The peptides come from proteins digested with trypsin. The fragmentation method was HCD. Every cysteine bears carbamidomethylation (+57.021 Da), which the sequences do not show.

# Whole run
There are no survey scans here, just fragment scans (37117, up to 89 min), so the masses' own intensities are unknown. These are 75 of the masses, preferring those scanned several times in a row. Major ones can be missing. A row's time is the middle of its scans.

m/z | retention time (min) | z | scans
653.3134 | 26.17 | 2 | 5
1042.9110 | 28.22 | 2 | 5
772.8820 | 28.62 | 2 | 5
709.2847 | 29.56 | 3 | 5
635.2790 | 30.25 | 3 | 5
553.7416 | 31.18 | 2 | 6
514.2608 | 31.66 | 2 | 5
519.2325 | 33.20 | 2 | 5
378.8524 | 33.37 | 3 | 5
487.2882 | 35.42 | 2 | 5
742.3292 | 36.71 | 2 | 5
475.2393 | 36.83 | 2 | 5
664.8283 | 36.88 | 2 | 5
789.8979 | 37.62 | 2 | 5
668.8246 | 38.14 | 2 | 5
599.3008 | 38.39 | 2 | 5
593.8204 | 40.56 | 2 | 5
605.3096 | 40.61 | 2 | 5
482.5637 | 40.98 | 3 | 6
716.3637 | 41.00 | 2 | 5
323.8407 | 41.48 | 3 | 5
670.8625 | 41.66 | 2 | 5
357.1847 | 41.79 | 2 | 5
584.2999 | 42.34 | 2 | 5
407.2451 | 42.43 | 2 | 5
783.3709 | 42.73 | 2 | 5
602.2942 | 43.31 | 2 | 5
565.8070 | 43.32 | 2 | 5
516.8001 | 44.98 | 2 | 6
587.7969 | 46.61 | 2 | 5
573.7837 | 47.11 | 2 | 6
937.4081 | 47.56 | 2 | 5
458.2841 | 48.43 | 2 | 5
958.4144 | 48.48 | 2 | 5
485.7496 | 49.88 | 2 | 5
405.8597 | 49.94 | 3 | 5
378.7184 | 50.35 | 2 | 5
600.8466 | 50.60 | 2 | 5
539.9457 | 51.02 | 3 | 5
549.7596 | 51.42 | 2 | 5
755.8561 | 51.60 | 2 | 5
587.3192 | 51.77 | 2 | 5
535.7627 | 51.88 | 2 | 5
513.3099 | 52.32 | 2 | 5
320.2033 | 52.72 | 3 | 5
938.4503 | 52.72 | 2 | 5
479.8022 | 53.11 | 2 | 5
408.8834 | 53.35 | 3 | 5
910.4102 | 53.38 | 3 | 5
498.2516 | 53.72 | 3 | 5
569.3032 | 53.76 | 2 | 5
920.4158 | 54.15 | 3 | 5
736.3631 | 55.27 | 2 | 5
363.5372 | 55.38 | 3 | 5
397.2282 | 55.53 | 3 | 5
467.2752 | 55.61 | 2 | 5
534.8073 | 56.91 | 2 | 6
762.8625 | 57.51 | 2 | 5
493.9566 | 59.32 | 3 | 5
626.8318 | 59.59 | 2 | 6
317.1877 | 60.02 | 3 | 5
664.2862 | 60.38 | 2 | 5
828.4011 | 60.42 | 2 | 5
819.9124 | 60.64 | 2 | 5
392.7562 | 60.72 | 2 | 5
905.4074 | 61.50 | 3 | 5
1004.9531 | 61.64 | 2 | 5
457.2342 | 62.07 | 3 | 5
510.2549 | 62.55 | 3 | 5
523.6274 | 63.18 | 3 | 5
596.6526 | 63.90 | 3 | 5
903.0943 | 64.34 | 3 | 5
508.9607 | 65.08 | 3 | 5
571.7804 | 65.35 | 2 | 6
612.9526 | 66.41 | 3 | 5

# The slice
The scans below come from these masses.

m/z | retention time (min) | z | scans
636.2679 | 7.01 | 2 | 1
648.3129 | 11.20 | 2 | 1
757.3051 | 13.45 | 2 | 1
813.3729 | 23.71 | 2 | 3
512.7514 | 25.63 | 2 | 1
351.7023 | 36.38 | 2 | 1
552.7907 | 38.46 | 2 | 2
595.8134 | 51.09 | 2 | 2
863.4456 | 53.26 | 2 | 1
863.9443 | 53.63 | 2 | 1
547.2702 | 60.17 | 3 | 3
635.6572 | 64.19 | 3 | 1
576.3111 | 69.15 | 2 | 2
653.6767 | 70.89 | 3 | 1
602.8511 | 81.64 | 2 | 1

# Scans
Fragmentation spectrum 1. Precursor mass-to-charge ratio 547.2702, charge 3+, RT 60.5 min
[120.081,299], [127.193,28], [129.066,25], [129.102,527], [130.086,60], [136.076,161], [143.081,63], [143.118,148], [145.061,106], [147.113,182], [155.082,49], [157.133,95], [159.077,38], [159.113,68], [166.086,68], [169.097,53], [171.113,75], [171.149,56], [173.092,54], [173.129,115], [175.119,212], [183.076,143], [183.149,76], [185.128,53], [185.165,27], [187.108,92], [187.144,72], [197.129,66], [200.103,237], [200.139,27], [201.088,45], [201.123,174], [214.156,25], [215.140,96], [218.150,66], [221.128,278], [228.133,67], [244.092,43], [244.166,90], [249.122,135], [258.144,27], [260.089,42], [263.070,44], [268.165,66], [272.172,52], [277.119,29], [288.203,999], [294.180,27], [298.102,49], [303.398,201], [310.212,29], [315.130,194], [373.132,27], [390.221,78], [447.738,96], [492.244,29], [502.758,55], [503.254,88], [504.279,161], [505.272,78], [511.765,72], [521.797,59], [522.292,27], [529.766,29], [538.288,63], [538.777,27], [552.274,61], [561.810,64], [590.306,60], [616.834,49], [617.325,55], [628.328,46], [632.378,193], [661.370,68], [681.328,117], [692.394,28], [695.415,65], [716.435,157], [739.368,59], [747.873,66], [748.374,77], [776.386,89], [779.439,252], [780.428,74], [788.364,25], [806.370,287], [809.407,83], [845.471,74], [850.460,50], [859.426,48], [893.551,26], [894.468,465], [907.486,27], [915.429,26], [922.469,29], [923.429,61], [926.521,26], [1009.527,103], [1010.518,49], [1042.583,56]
Candidate peptides:
* SGDEQISLKEYVDR at M+1, probability 90%
Assignments: y(1) at 175.119, imm(Y) at 136.076, y(5) at 681.328, b(2) at 145.061, y(8) at 1009.527, y(13)^2+ at 776.386, y(6) at 809.407, y(8)^2+ at 505.272, y(12)^2+ isotope at 748.374, y(12)^2+ at 747.873, y(9)^2+ at 561.810, y(4) at 552.274, y(12)-17^2+ at 739.368, y(10)-17^2+ at 617.325, y(10)-18^2+ at 616.834, b(3) at 260.089

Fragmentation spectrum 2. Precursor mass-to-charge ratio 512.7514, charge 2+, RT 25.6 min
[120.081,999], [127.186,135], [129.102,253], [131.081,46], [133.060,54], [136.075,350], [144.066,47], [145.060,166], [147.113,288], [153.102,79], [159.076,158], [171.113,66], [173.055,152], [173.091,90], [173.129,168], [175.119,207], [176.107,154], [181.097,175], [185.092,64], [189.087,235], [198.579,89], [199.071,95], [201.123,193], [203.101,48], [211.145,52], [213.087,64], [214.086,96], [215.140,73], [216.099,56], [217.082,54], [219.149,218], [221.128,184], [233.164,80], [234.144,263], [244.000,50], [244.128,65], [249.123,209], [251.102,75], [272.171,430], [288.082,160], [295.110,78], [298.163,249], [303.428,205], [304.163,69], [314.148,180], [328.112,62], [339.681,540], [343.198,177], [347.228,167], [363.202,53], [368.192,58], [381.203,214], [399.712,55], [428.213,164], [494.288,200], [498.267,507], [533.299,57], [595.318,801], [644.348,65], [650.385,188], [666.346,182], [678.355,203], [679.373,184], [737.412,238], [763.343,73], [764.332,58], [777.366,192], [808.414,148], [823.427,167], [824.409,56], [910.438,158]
Candidate peptides:
* DGDSGVFISK, probability 99%
Assignments: imm(F) at 120.081, y(1) at 147.113, y(2) at 234.144, y(1)-18 at 129.102, y(7) at 737.412, y(6) at 650.385, y(3) at 347.228, a(2) at 145.060, b(3) at 288.082, b(2) at 173.055, int(GVF) at 304.163, int(SGV) at 244.128

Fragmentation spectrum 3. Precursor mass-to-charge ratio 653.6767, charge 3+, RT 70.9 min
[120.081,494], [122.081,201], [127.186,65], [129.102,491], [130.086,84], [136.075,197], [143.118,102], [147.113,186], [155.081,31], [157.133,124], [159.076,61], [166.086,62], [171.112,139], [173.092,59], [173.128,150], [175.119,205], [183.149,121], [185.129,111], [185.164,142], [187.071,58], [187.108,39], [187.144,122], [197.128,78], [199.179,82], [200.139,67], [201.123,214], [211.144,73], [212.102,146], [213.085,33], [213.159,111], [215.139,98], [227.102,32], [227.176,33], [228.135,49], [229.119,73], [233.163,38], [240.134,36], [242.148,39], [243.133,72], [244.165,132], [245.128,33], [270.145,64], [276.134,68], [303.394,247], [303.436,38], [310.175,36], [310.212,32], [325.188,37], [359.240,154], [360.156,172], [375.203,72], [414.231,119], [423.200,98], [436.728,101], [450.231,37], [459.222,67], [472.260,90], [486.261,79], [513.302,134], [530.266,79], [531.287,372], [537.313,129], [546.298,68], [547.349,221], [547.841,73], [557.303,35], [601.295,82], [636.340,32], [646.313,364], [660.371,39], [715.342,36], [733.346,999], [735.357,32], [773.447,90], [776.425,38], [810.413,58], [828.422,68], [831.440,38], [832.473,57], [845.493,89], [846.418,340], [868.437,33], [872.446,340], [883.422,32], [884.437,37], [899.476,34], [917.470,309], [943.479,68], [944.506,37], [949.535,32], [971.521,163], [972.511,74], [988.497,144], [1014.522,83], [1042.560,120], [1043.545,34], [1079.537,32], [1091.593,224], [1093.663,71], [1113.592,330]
Candidate peptides:
* VKGDLPFDVAALSDGDLAR, probability 99%
Assignments: y(7) at 733.346, imm(F) at 120.081, y(5) at 531.287, y(6) at 646.313, y(8) at 846.418, b(8) at 872.446, b(11) at 1113.592, y(9) at 917.470, int(LS) at 201.123, y(1) at 175.119, int(PFD) at 360.156, b(9) at 971.521, y(3) at 359.240, int(LS-28) at 173.128, y(10) at 988.497, int(VA) at 171.112, b(5) at 513.302, int(AL-28) at 157.133, b(10) at 1042.560, int(KGDL) at 414.231, int(AL) at 185.129, int(VA-28) at 143.118, b(8)^2+ at 436.728, int(PFDVAA) at 601.295, b(9)^2+ at 486.261, b(2)-17 at 211.144, int(DL) at 229.119, y(8)-18 at 828.422, int(PFDV) at 459.222, int(VAA) at 242.148, y(9)-18^2+ at 450.231, b(18)-17^2+ at 884.437, y(7)-18 at 715.342, b(11)^2+ at 557.303, int(PF) at 245.128

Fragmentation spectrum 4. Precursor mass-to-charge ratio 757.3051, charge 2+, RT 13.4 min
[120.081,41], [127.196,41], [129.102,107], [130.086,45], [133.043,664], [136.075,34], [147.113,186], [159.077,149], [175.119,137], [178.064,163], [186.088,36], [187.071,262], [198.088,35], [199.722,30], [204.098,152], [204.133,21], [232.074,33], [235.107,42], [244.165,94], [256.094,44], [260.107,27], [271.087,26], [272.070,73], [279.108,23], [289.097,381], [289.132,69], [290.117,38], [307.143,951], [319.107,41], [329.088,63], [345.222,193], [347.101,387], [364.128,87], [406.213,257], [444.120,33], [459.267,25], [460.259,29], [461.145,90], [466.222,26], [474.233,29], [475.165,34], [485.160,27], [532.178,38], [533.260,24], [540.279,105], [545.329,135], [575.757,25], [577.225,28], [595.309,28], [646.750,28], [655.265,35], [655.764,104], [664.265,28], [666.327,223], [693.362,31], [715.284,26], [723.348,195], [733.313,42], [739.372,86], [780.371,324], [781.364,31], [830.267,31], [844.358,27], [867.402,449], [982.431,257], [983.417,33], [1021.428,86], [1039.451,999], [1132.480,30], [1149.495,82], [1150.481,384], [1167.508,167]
Candidate peptides:
* DACQGDSGGPYVCK, probability 99%
Assignments: y(10) at 1039.451, y(2) at 307.143, imm(C(cam)) at 133.043, y(8) at 867.402, b(3) at 347.101, y(11)-17 at 1150.481, int(CQ) at 289.097, y(7) at 780.371, b(2) at 187.071, y(9) at 982.431, y(3) at 406.213, y(5) at 666.327, y(6) at 723.348, y(1) at 147.113, y(11) at 1167.508, a(2) at 159.077, y(1)-18 at 129.102, y(12)-17^2+ at 655.764, int(CQGD) at 461.145, y(11)-18 at 1149.495, y(2)-18 at 289.132, b(3)-18 at 329.088, y(1)-17 at 130.086, a(3) at 319.107, y(2)-17 at 290.117, b(5) at 532.178, int(QG) at 186.088, y(12)-18^2+ at 655.265, b(4) at 475.165, imm(Y) at 136.075, int(AC) at 232.074, b(9)-18 at 830.267, int(VC) at 260.107

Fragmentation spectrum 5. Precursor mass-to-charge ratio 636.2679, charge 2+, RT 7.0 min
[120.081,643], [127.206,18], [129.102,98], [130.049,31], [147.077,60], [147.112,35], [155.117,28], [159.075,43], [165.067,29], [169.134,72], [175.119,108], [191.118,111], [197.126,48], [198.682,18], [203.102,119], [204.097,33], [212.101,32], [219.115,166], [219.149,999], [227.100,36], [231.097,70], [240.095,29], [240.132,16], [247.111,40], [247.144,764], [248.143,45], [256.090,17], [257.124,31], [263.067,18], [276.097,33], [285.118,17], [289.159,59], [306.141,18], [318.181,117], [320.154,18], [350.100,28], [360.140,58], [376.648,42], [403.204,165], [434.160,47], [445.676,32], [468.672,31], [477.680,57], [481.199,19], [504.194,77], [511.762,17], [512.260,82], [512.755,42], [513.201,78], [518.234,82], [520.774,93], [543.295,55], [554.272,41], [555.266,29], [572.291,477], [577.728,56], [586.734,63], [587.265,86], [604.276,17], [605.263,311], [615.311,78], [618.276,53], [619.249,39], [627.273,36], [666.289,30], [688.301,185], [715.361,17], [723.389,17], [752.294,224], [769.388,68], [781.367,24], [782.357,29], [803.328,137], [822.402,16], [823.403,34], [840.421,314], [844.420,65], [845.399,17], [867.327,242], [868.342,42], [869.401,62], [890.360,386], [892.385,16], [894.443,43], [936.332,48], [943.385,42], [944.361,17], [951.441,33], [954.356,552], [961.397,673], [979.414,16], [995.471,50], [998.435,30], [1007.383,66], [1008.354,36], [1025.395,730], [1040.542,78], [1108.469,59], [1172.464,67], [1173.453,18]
Candidate peptides:
* VFASDM(+15.99)SDNNR, probability 99%
Assignments: a(2) at 219.149, b(2) at 247.144, y(9) at 1025.395, y(9)-64 at 961.397, imm(F) at 120.081, y(8) at 954.356, y(8)-64 at 890.360, y(5) at 605.263, y(7) at 867.327, y(6) at 752.294, y(6)-64 at 688.301, int(FA) at 219.115, y(3) at 403.204, y(7)-64 at 803.328, b(3) at 318.181, int(FA-28) at 191.118, y(1) at 175.119, y(4) at 518.234, y(9)^2+ at 513.201, y(9)-18^2+ at 504.194, y(10) at 1172.464, y(9)-18 at 1007.383, y(10)^2+ at 586.734, y(2) at 289.159, y(10)-64 at 1108.469, y(8)^2+ at 477.680, y(10)-18^2+ at 577.728, y(8)-18 at 936.332, y(7)^2+ at 434.160, int(AS) at 159.075, y(6)^2+ at 376.648, precursor-18^2+ at 627.273, y(9)-17 at 1008.354, y(8)-18^2+ at 468.672, int(SDM(+15.99)) at 350.100, y(9)-64^2+ at 481.199, int(DM(+15.99)) at 263.067

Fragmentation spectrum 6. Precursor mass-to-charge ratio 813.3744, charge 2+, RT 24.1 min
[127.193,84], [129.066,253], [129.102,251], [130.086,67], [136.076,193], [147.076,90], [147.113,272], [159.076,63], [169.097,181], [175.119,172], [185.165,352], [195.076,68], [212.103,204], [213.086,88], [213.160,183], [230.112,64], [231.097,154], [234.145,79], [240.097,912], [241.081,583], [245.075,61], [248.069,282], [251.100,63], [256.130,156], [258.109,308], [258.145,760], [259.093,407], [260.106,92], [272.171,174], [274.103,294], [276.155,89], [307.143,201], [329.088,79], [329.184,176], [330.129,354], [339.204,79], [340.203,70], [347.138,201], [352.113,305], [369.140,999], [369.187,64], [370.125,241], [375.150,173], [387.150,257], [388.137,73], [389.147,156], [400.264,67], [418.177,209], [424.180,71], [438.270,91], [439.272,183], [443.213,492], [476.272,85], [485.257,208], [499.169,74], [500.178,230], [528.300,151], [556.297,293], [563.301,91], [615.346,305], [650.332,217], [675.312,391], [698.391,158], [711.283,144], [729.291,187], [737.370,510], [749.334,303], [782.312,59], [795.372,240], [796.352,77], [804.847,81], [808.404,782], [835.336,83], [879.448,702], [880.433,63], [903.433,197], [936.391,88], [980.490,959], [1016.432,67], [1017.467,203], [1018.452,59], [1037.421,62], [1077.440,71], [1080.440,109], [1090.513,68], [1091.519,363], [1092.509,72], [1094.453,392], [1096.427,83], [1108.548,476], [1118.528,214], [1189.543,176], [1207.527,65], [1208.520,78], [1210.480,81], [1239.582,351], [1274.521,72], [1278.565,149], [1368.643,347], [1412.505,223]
Candidate peptides: none found

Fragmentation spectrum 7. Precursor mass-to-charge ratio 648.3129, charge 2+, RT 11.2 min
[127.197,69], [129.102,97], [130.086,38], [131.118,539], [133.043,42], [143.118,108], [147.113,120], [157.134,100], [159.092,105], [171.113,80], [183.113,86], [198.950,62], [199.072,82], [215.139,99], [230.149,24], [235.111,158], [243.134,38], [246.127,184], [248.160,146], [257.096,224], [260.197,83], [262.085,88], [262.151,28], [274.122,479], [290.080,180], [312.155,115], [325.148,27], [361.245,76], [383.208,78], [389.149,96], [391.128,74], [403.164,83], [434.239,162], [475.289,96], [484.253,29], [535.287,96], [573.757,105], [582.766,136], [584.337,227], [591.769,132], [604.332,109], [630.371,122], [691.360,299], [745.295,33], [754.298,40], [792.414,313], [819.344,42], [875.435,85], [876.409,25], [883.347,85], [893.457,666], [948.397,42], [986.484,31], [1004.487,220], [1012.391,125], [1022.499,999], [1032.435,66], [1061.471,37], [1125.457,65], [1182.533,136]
Candidate peptides:
* LCETTSENTLK, probability 99%
Assignments: y(9) at 1022.499, y(8) at 893.457, b(2) at 274.122, y(7) at 792.414, y(6) at 691.360, y(9)-18 at 1004.487, a(2) at 246.127, int(CE) at 290.080, y(10)-18^2+ at 582.766, y(10) at 1182.533, y(10)^2+ at 591.769, y(1) at 147.113, y(5) at 604.332, int(TL) at 215.139, y(1)-18 at 129.102, y(4) at 475.289, int(CE-28) at 262.085, y(2) at 260.197, b(3) at 403.164, y(3) at 361.245, int(CET) at 391.128, imm(C(cam)) at 133.043, y(1)-17 at 130.086

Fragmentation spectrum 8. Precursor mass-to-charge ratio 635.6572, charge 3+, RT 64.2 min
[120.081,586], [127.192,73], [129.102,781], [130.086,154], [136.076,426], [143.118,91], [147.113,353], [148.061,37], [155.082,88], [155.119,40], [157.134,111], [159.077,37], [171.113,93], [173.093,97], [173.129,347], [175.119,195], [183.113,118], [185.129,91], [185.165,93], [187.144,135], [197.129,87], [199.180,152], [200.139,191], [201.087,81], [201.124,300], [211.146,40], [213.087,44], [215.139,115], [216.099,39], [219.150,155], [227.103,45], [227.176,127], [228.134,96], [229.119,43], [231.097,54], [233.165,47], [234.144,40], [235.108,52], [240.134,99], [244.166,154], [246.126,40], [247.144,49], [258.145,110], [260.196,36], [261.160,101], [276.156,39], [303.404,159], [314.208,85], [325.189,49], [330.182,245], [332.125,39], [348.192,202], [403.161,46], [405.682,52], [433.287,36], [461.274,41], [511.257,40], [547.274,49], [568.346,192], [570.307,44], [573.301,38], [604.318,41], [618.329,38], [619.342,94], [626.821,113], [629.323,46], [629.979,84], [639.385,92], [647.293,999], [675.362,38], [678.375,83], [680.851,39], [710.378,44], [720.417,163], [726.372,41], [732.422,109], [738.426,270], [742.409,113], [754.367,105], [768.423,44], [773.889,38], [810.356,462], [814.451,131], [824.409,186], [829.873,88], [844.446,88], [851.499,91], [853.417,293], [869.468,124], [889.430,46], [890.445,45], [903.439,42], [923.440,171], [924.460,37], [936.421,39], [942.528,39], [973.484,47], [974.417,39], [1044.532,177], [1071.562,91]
Candidate peptides:
* KETDASLEDQLKEAAEK, probability 90%
Assignments: y(1)-18 at 129.102, y(1) at 147.113, y(15)^2+ at 824.409, y(1)-17 at 130.086, b(2) at 258.145, b(2)-18 at 240.134, precursor-17^3+ at 629.979, y(5) at 547.274, y(12)^2+ at 680.851, y(2) at 276.156, y(6) at 675.362, y(14)^2+ at 773.889

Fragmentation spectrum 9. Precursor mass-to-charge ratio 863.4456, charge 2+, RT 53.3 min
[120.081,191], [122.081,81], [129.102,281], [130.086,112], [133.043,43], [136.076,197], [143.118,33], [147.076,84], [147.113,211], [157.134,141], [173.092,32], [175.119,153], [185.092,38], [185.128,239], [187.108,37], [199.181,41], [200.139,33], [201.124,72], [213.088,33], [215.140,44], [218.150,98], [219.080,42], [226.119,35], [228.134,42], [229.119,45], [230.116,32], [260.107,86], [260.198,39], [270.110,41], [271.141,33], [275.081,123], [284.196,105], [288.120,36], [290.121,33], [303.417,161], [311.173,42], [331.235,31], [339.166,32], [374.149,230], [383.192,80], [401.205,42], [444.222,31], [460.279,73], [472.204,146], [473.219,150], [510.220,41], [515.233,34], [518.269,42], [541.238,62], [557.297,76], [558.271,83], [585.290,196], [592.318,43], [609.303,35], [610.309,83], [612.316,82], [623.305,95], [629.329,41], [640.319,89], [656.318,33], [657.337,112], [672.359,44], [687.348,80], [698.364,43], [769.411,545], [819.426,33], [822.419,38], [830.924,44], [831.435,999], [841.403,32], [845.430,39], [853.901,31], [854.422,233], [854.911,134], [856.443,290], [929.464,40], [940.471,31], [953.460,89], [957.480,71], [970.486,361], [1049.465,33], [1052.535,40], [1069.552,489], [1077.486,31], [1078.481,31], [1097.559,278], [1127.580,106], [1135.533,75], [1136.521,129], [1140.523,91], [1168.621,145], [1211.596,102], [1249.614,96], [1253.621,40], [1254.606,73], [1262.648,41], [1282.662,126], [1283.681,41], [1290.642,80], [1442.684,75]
Candidate peptides:
* AIVCNVVNSPPDEAIK, probability 99%
Assignments: y(7) at 769.411, y(10) at 1069.552, y(9) at 970.486, y(8) at 856.443, y(1)-18 at 129.102, b(2) at 185.128, int(VCN) at 374.149, y(1) at 147.113, int(VCNV) at 473.219, y(11) at 1168.621, a(2) at 157.134, y(12) at 1282.662, b(6) at 657.337, y(1)-17 at 130.086, b(3) at 284.196, int(PPDEAI) at 623.305, y(9)-17 at 953.460, b(6)-17 at 640.319, b(5) at 558.271, y(5)-18 at 557.297, y(13) at 1442.684, y(4) at 460.279, b(9) at 957.480, b(5)-17 at 541.238, y(6) at 672.359, imm(C(cam)) at 133.043, int(PPDEA) at 510.220, y(10)-17 at 1052.535, y(2) at 260.198, b(4) at 444.222, y(3) at 331.235

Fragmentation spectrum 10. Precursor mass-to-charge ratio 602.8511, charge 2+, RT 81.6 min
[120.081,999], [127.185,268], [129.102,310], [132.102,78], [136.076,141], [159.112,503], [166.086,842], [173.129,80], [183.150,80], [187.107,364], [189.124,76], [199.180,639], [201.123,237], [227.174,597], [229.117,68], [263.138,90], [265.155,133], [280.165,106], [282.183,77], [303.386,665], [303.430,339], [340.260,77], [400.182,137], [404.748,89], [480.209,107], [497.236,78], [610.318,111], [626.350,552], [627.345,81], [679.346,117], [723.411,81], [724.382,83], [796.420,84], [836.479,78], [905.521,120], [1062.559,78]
Candidate peptides: no reliable match

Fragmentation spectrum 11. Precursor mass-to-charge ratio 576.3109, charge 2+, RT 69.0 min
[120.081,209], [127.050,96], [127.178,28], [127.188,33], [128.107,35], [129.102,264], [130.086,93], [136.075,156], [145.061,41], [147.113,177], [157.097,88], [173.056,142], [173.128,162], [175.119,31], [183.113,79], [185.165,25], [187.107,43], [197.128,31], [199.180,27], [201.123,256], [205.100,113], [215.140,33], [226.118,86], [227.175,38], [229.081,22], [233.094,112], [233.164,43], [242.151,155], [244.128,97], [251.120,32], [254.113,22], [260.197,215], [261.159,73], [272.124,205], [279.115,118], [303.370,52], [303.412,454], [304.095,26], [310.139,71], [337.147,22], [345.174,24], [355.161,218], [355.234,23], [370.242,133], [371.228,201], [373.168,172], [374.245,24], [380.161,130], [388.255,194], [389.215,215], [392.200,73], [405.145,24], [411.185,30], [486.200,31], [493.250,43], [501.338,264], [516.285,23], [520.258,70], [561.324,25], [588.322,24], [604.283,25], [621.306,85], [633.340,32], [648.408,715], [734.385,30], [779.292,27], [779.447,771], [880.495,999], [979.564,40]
Candidate peptides:
* GDVTMFLQLK, probability 99%
Assignments: y(7) at 880.495, y(6) at 779.447, y(5) at 648.408, y(1)-18 at 129.102, y(4) at 501.338, int(VT) at 201.123, b(4)-18 at 355.161, y(2) at 260.197, int(FLQ) at 389.215, imm(F) at 120.081, b(3) at 272.124, y(3)-17 at 371.228, y(3) at 388.255, y(1) at 147.113, b(4) at 373.168, int(VT-28) at 173.128, int(LQ) at 242.151, b(2) at 173.056, y(3)-18 at 370.242, int(TMF) at 380.161, int(MF) at 279.115, int(TM-28) at 205.100, int(TM) at 233.094, a(3) at 244.128, y(1)-17 at 130.086, int(VT-18) at 183.113, int(MFL) at 392.200, int(FL) at 261.159, int(MFLQ) at 520.258, int(FL-28) at 233.164, int(TMFL) at 493.250, a(2) at 145.061, y(8) at 979.564, int(MF-28) at 251.120, b(5)-18 at 486.200, a(4) at 345.174, int(LQL) at 355.234, b(3)-18 at 254.113

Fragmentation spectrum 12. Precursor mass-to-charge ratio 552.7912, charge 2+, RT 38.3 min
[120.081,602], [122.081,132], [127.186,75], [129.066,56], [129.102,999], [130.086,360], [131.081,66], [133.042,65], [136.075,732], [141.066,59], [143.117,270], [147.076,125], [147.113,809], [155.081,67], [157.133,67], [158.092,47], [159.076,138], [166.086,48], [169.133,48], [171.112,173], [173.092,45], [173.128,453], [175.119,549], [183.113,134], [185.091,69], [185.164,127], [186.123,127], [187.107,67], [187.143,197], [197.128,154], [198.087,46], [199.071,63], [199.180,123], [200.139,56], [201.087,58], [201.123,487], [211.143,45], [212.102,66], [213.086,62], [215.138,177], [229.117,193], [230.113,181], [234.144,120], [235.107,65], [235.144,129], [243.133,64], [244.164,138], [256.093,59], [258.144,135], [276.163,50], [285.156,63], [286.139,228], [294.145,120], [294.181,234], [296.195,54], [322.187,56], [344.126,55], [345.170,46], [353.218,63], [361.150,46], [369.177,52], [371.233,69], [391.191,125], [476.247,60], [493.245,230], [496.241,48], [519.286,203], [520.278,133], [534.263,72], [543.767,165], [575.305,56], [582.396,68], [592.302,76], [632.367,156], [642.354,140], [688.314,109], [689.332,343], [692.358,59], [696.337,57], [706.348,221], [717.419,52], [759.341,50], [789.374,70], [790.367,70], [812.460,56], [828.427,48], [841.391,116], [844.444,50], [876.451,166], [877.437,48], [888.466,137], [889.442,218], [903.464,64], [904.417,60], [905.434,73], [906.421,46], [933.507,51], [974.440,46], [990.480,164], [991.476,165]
Candidate peptides:
* LDGLNVAQM(+15.99)K, probability 99%
Assignments: y(1)-18 at 129.102, y(1) at 147.113, a(2) at 201.123, y(1)-17 at 130.086, y(6)-17 at 689.332, y(4) at 493.245, b(3) at 286.139, y(6) at 706.348, b(2) at 229.117, y(8) at 876.451, y(9) at 991.476, y(6)-64 at 642.354, a(3) at 258.144, y(2) at 294.145, y(5) at 592.302, y(8)-64 at 812.460, y(9)^2+ at 496.241, y(9)-17 at 974.440, y(6)-17^2+ at 345.170

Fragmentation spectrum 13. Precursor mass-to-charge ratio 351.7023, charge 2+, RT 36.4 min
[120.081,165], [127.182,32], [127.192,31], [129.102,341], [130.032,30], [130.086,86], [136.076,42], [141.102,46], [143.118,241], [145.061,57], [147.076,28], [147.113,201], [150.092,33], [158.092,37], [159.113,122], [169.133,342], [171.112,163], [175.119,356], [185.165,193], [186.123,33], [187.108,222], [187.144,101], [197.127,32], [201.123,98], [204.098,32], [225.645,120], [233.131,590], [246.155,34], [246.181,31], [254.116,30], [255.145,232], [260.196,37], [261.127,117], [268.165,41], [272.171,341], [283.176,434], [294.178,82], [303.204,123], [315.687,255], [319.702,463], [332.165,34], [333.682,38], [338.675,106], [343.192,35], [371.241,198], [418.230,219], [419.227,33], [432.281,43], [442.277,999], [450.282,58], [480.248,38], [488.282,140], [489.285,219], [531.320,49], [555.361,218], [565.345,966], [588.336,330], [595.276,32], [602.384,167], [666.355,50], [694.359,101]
Candidate peptides: unknown

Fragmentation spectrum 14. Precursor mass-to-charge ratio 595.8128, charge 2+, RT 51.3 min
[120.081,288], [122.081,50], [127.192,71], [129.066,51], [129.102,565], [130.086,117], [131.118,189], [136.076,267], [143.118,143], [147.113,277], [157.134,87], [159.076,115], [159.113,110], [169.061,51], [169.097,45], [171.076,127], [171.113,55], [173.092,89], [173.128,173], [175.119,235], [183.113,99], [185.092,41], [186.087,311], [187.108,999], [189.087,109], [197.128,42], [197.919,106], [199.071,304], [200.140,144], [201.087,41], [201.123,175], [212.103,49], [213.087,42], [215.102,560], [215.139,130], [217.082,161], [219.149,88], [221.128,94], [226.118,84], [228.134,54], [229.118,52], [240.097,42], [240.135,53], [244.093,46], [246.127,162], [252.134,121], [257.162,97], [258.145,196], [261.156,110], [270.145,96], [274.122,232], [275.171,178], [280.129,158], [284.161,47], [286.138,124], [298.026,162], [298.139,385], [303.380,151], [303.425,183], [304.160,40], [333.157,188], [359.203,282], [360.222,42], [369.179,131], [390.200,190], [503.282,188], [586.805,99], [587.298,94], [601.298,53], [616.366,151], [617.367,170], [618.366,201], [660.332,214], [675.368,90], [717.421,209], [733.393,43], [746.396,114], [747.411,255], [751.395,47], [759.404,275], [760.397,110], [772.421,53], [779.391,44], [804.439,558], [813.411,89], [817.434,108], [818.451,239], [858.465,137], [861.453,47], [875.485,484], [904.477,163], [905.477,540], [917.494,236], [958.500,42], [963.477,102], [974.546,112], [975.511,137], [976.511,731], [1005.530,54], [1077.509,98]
Candidate peptides:
* ESVASTLLDQK, probability 90%
Assignments: y(1)-18 at 129.102, y(7) at 804.439, y(8) at 875.485, b(3)-18 at 298.139, b(2)-18 at 199.071, y(1) at 147.113, y(6) at 717.421, y(2)-17 at 258.145, y(3) at 390.200, y(4) at 503.282, y(2) at 275.171, b(2) at 217.082, y(5) at 616.366, y(8)-17 at 858.465, b(4)-18 at 369.179, y(1)-17 at 130.086, y(9) at 974.546, a(2) at 189.087, precursor-18^2+ at 586.805, y(2)-18 at 257.162, precursor-17^2+ at 587.298

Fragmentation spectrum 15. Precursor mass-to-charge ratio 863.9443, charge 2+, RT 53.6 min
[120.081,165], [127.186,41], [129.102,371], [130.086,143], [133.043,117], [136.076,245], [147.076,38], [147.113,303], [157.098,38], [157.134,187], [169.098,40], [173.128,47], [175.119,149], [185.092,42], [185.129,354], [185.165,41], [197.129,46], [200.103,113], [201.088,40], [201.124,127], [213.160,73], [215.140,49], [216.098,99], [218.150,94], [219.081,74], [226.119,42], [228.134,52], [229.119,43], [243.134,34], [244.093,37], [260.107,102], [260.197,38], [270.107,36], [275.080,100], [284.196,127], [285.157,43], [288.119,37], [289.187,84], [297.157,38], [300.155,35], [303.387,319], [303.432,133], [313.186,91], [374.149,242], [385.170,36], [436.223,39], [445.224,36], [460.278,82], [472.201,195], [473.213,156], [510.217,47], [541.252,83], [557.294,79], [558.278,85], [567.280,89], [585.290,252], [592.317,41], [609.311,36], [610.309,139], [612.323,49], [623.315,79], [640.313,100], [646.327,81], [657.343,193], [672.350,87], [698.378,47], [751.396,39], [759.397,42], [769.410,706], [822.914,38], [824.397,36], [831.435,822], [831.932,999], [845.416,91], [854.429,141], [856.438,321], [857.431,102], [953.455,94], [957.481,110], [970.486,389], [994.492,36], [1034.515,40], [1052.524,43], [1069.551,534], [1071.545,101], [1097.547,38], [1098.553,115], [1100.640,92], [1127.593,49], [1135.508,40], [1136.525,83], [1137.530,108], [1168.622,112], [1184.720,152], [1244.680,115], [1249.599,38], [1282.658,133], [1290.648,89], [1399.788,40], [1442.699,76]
Candidate peptides:
* AIVCNVVNSPPDEAIK at M+1, probability 99%
Assignments: y(7) at 769.410, y(10) at 1069.551, y(9) at 970.486, y(1)-18 at 129.102, b(2) at 185.129, y(8) at 856.438, y(1) at 147.113, int(VCN) at 374.149, b(6) at 657.343, a(2) at 157.134, y(1)-17 at 130.086, precursor-18^2+ at 854.429, y(12) at 1282.658, b(3) at 284.196, imm(C(cam)) at 133.043, y(11) at 1168.622, b(9) at 957.481, b(6)-17 at 640.313, y(9)-17 at 953.455, int(NVV) at 313.186, y(6) at 672.350, b(5) at 558.278, b(5)-17 at 541.252, y(4) at 460.278, y(5)-18 at 557.294, y(13) at 1442.699, int(PPDEA) at 510.217, y(10)-17 at 1052.524, y(7)-18 at 751.396, y(2) at 260.197, b(12)-17 at 1249.599

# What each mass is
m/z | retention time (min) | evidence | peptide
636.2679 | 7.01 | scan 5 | VFASDM(+15.99)SDNNR
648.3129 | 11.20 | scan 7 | LCETTSENTLK
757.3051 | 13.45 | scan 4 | DACQGDSGGPYVCK
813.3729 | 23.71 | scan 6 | unknown
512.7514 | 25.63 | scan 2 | DGDSGVFISK
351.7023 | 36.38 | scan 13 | unknown
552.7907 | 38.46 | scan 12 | LDGLNVAQM(+15.99)K
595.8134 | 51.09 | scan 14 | ESVASTLLDQK
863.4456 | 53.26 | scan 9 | AIVCNVVNSPPDEAIK
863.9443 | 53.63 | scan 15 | AIVCNVVNSPPDEAIK at M+1
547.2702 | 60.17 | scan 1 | SGDEQISLKEYVDR at M+1
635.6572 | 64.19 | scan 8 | KETDASLEDQLKEAAEK
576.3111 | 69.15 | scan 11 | GDVTMFLQLK
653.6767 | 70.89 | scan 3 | VKGDLPFDVAALSDGDLAR
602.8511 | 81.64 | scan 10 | unknown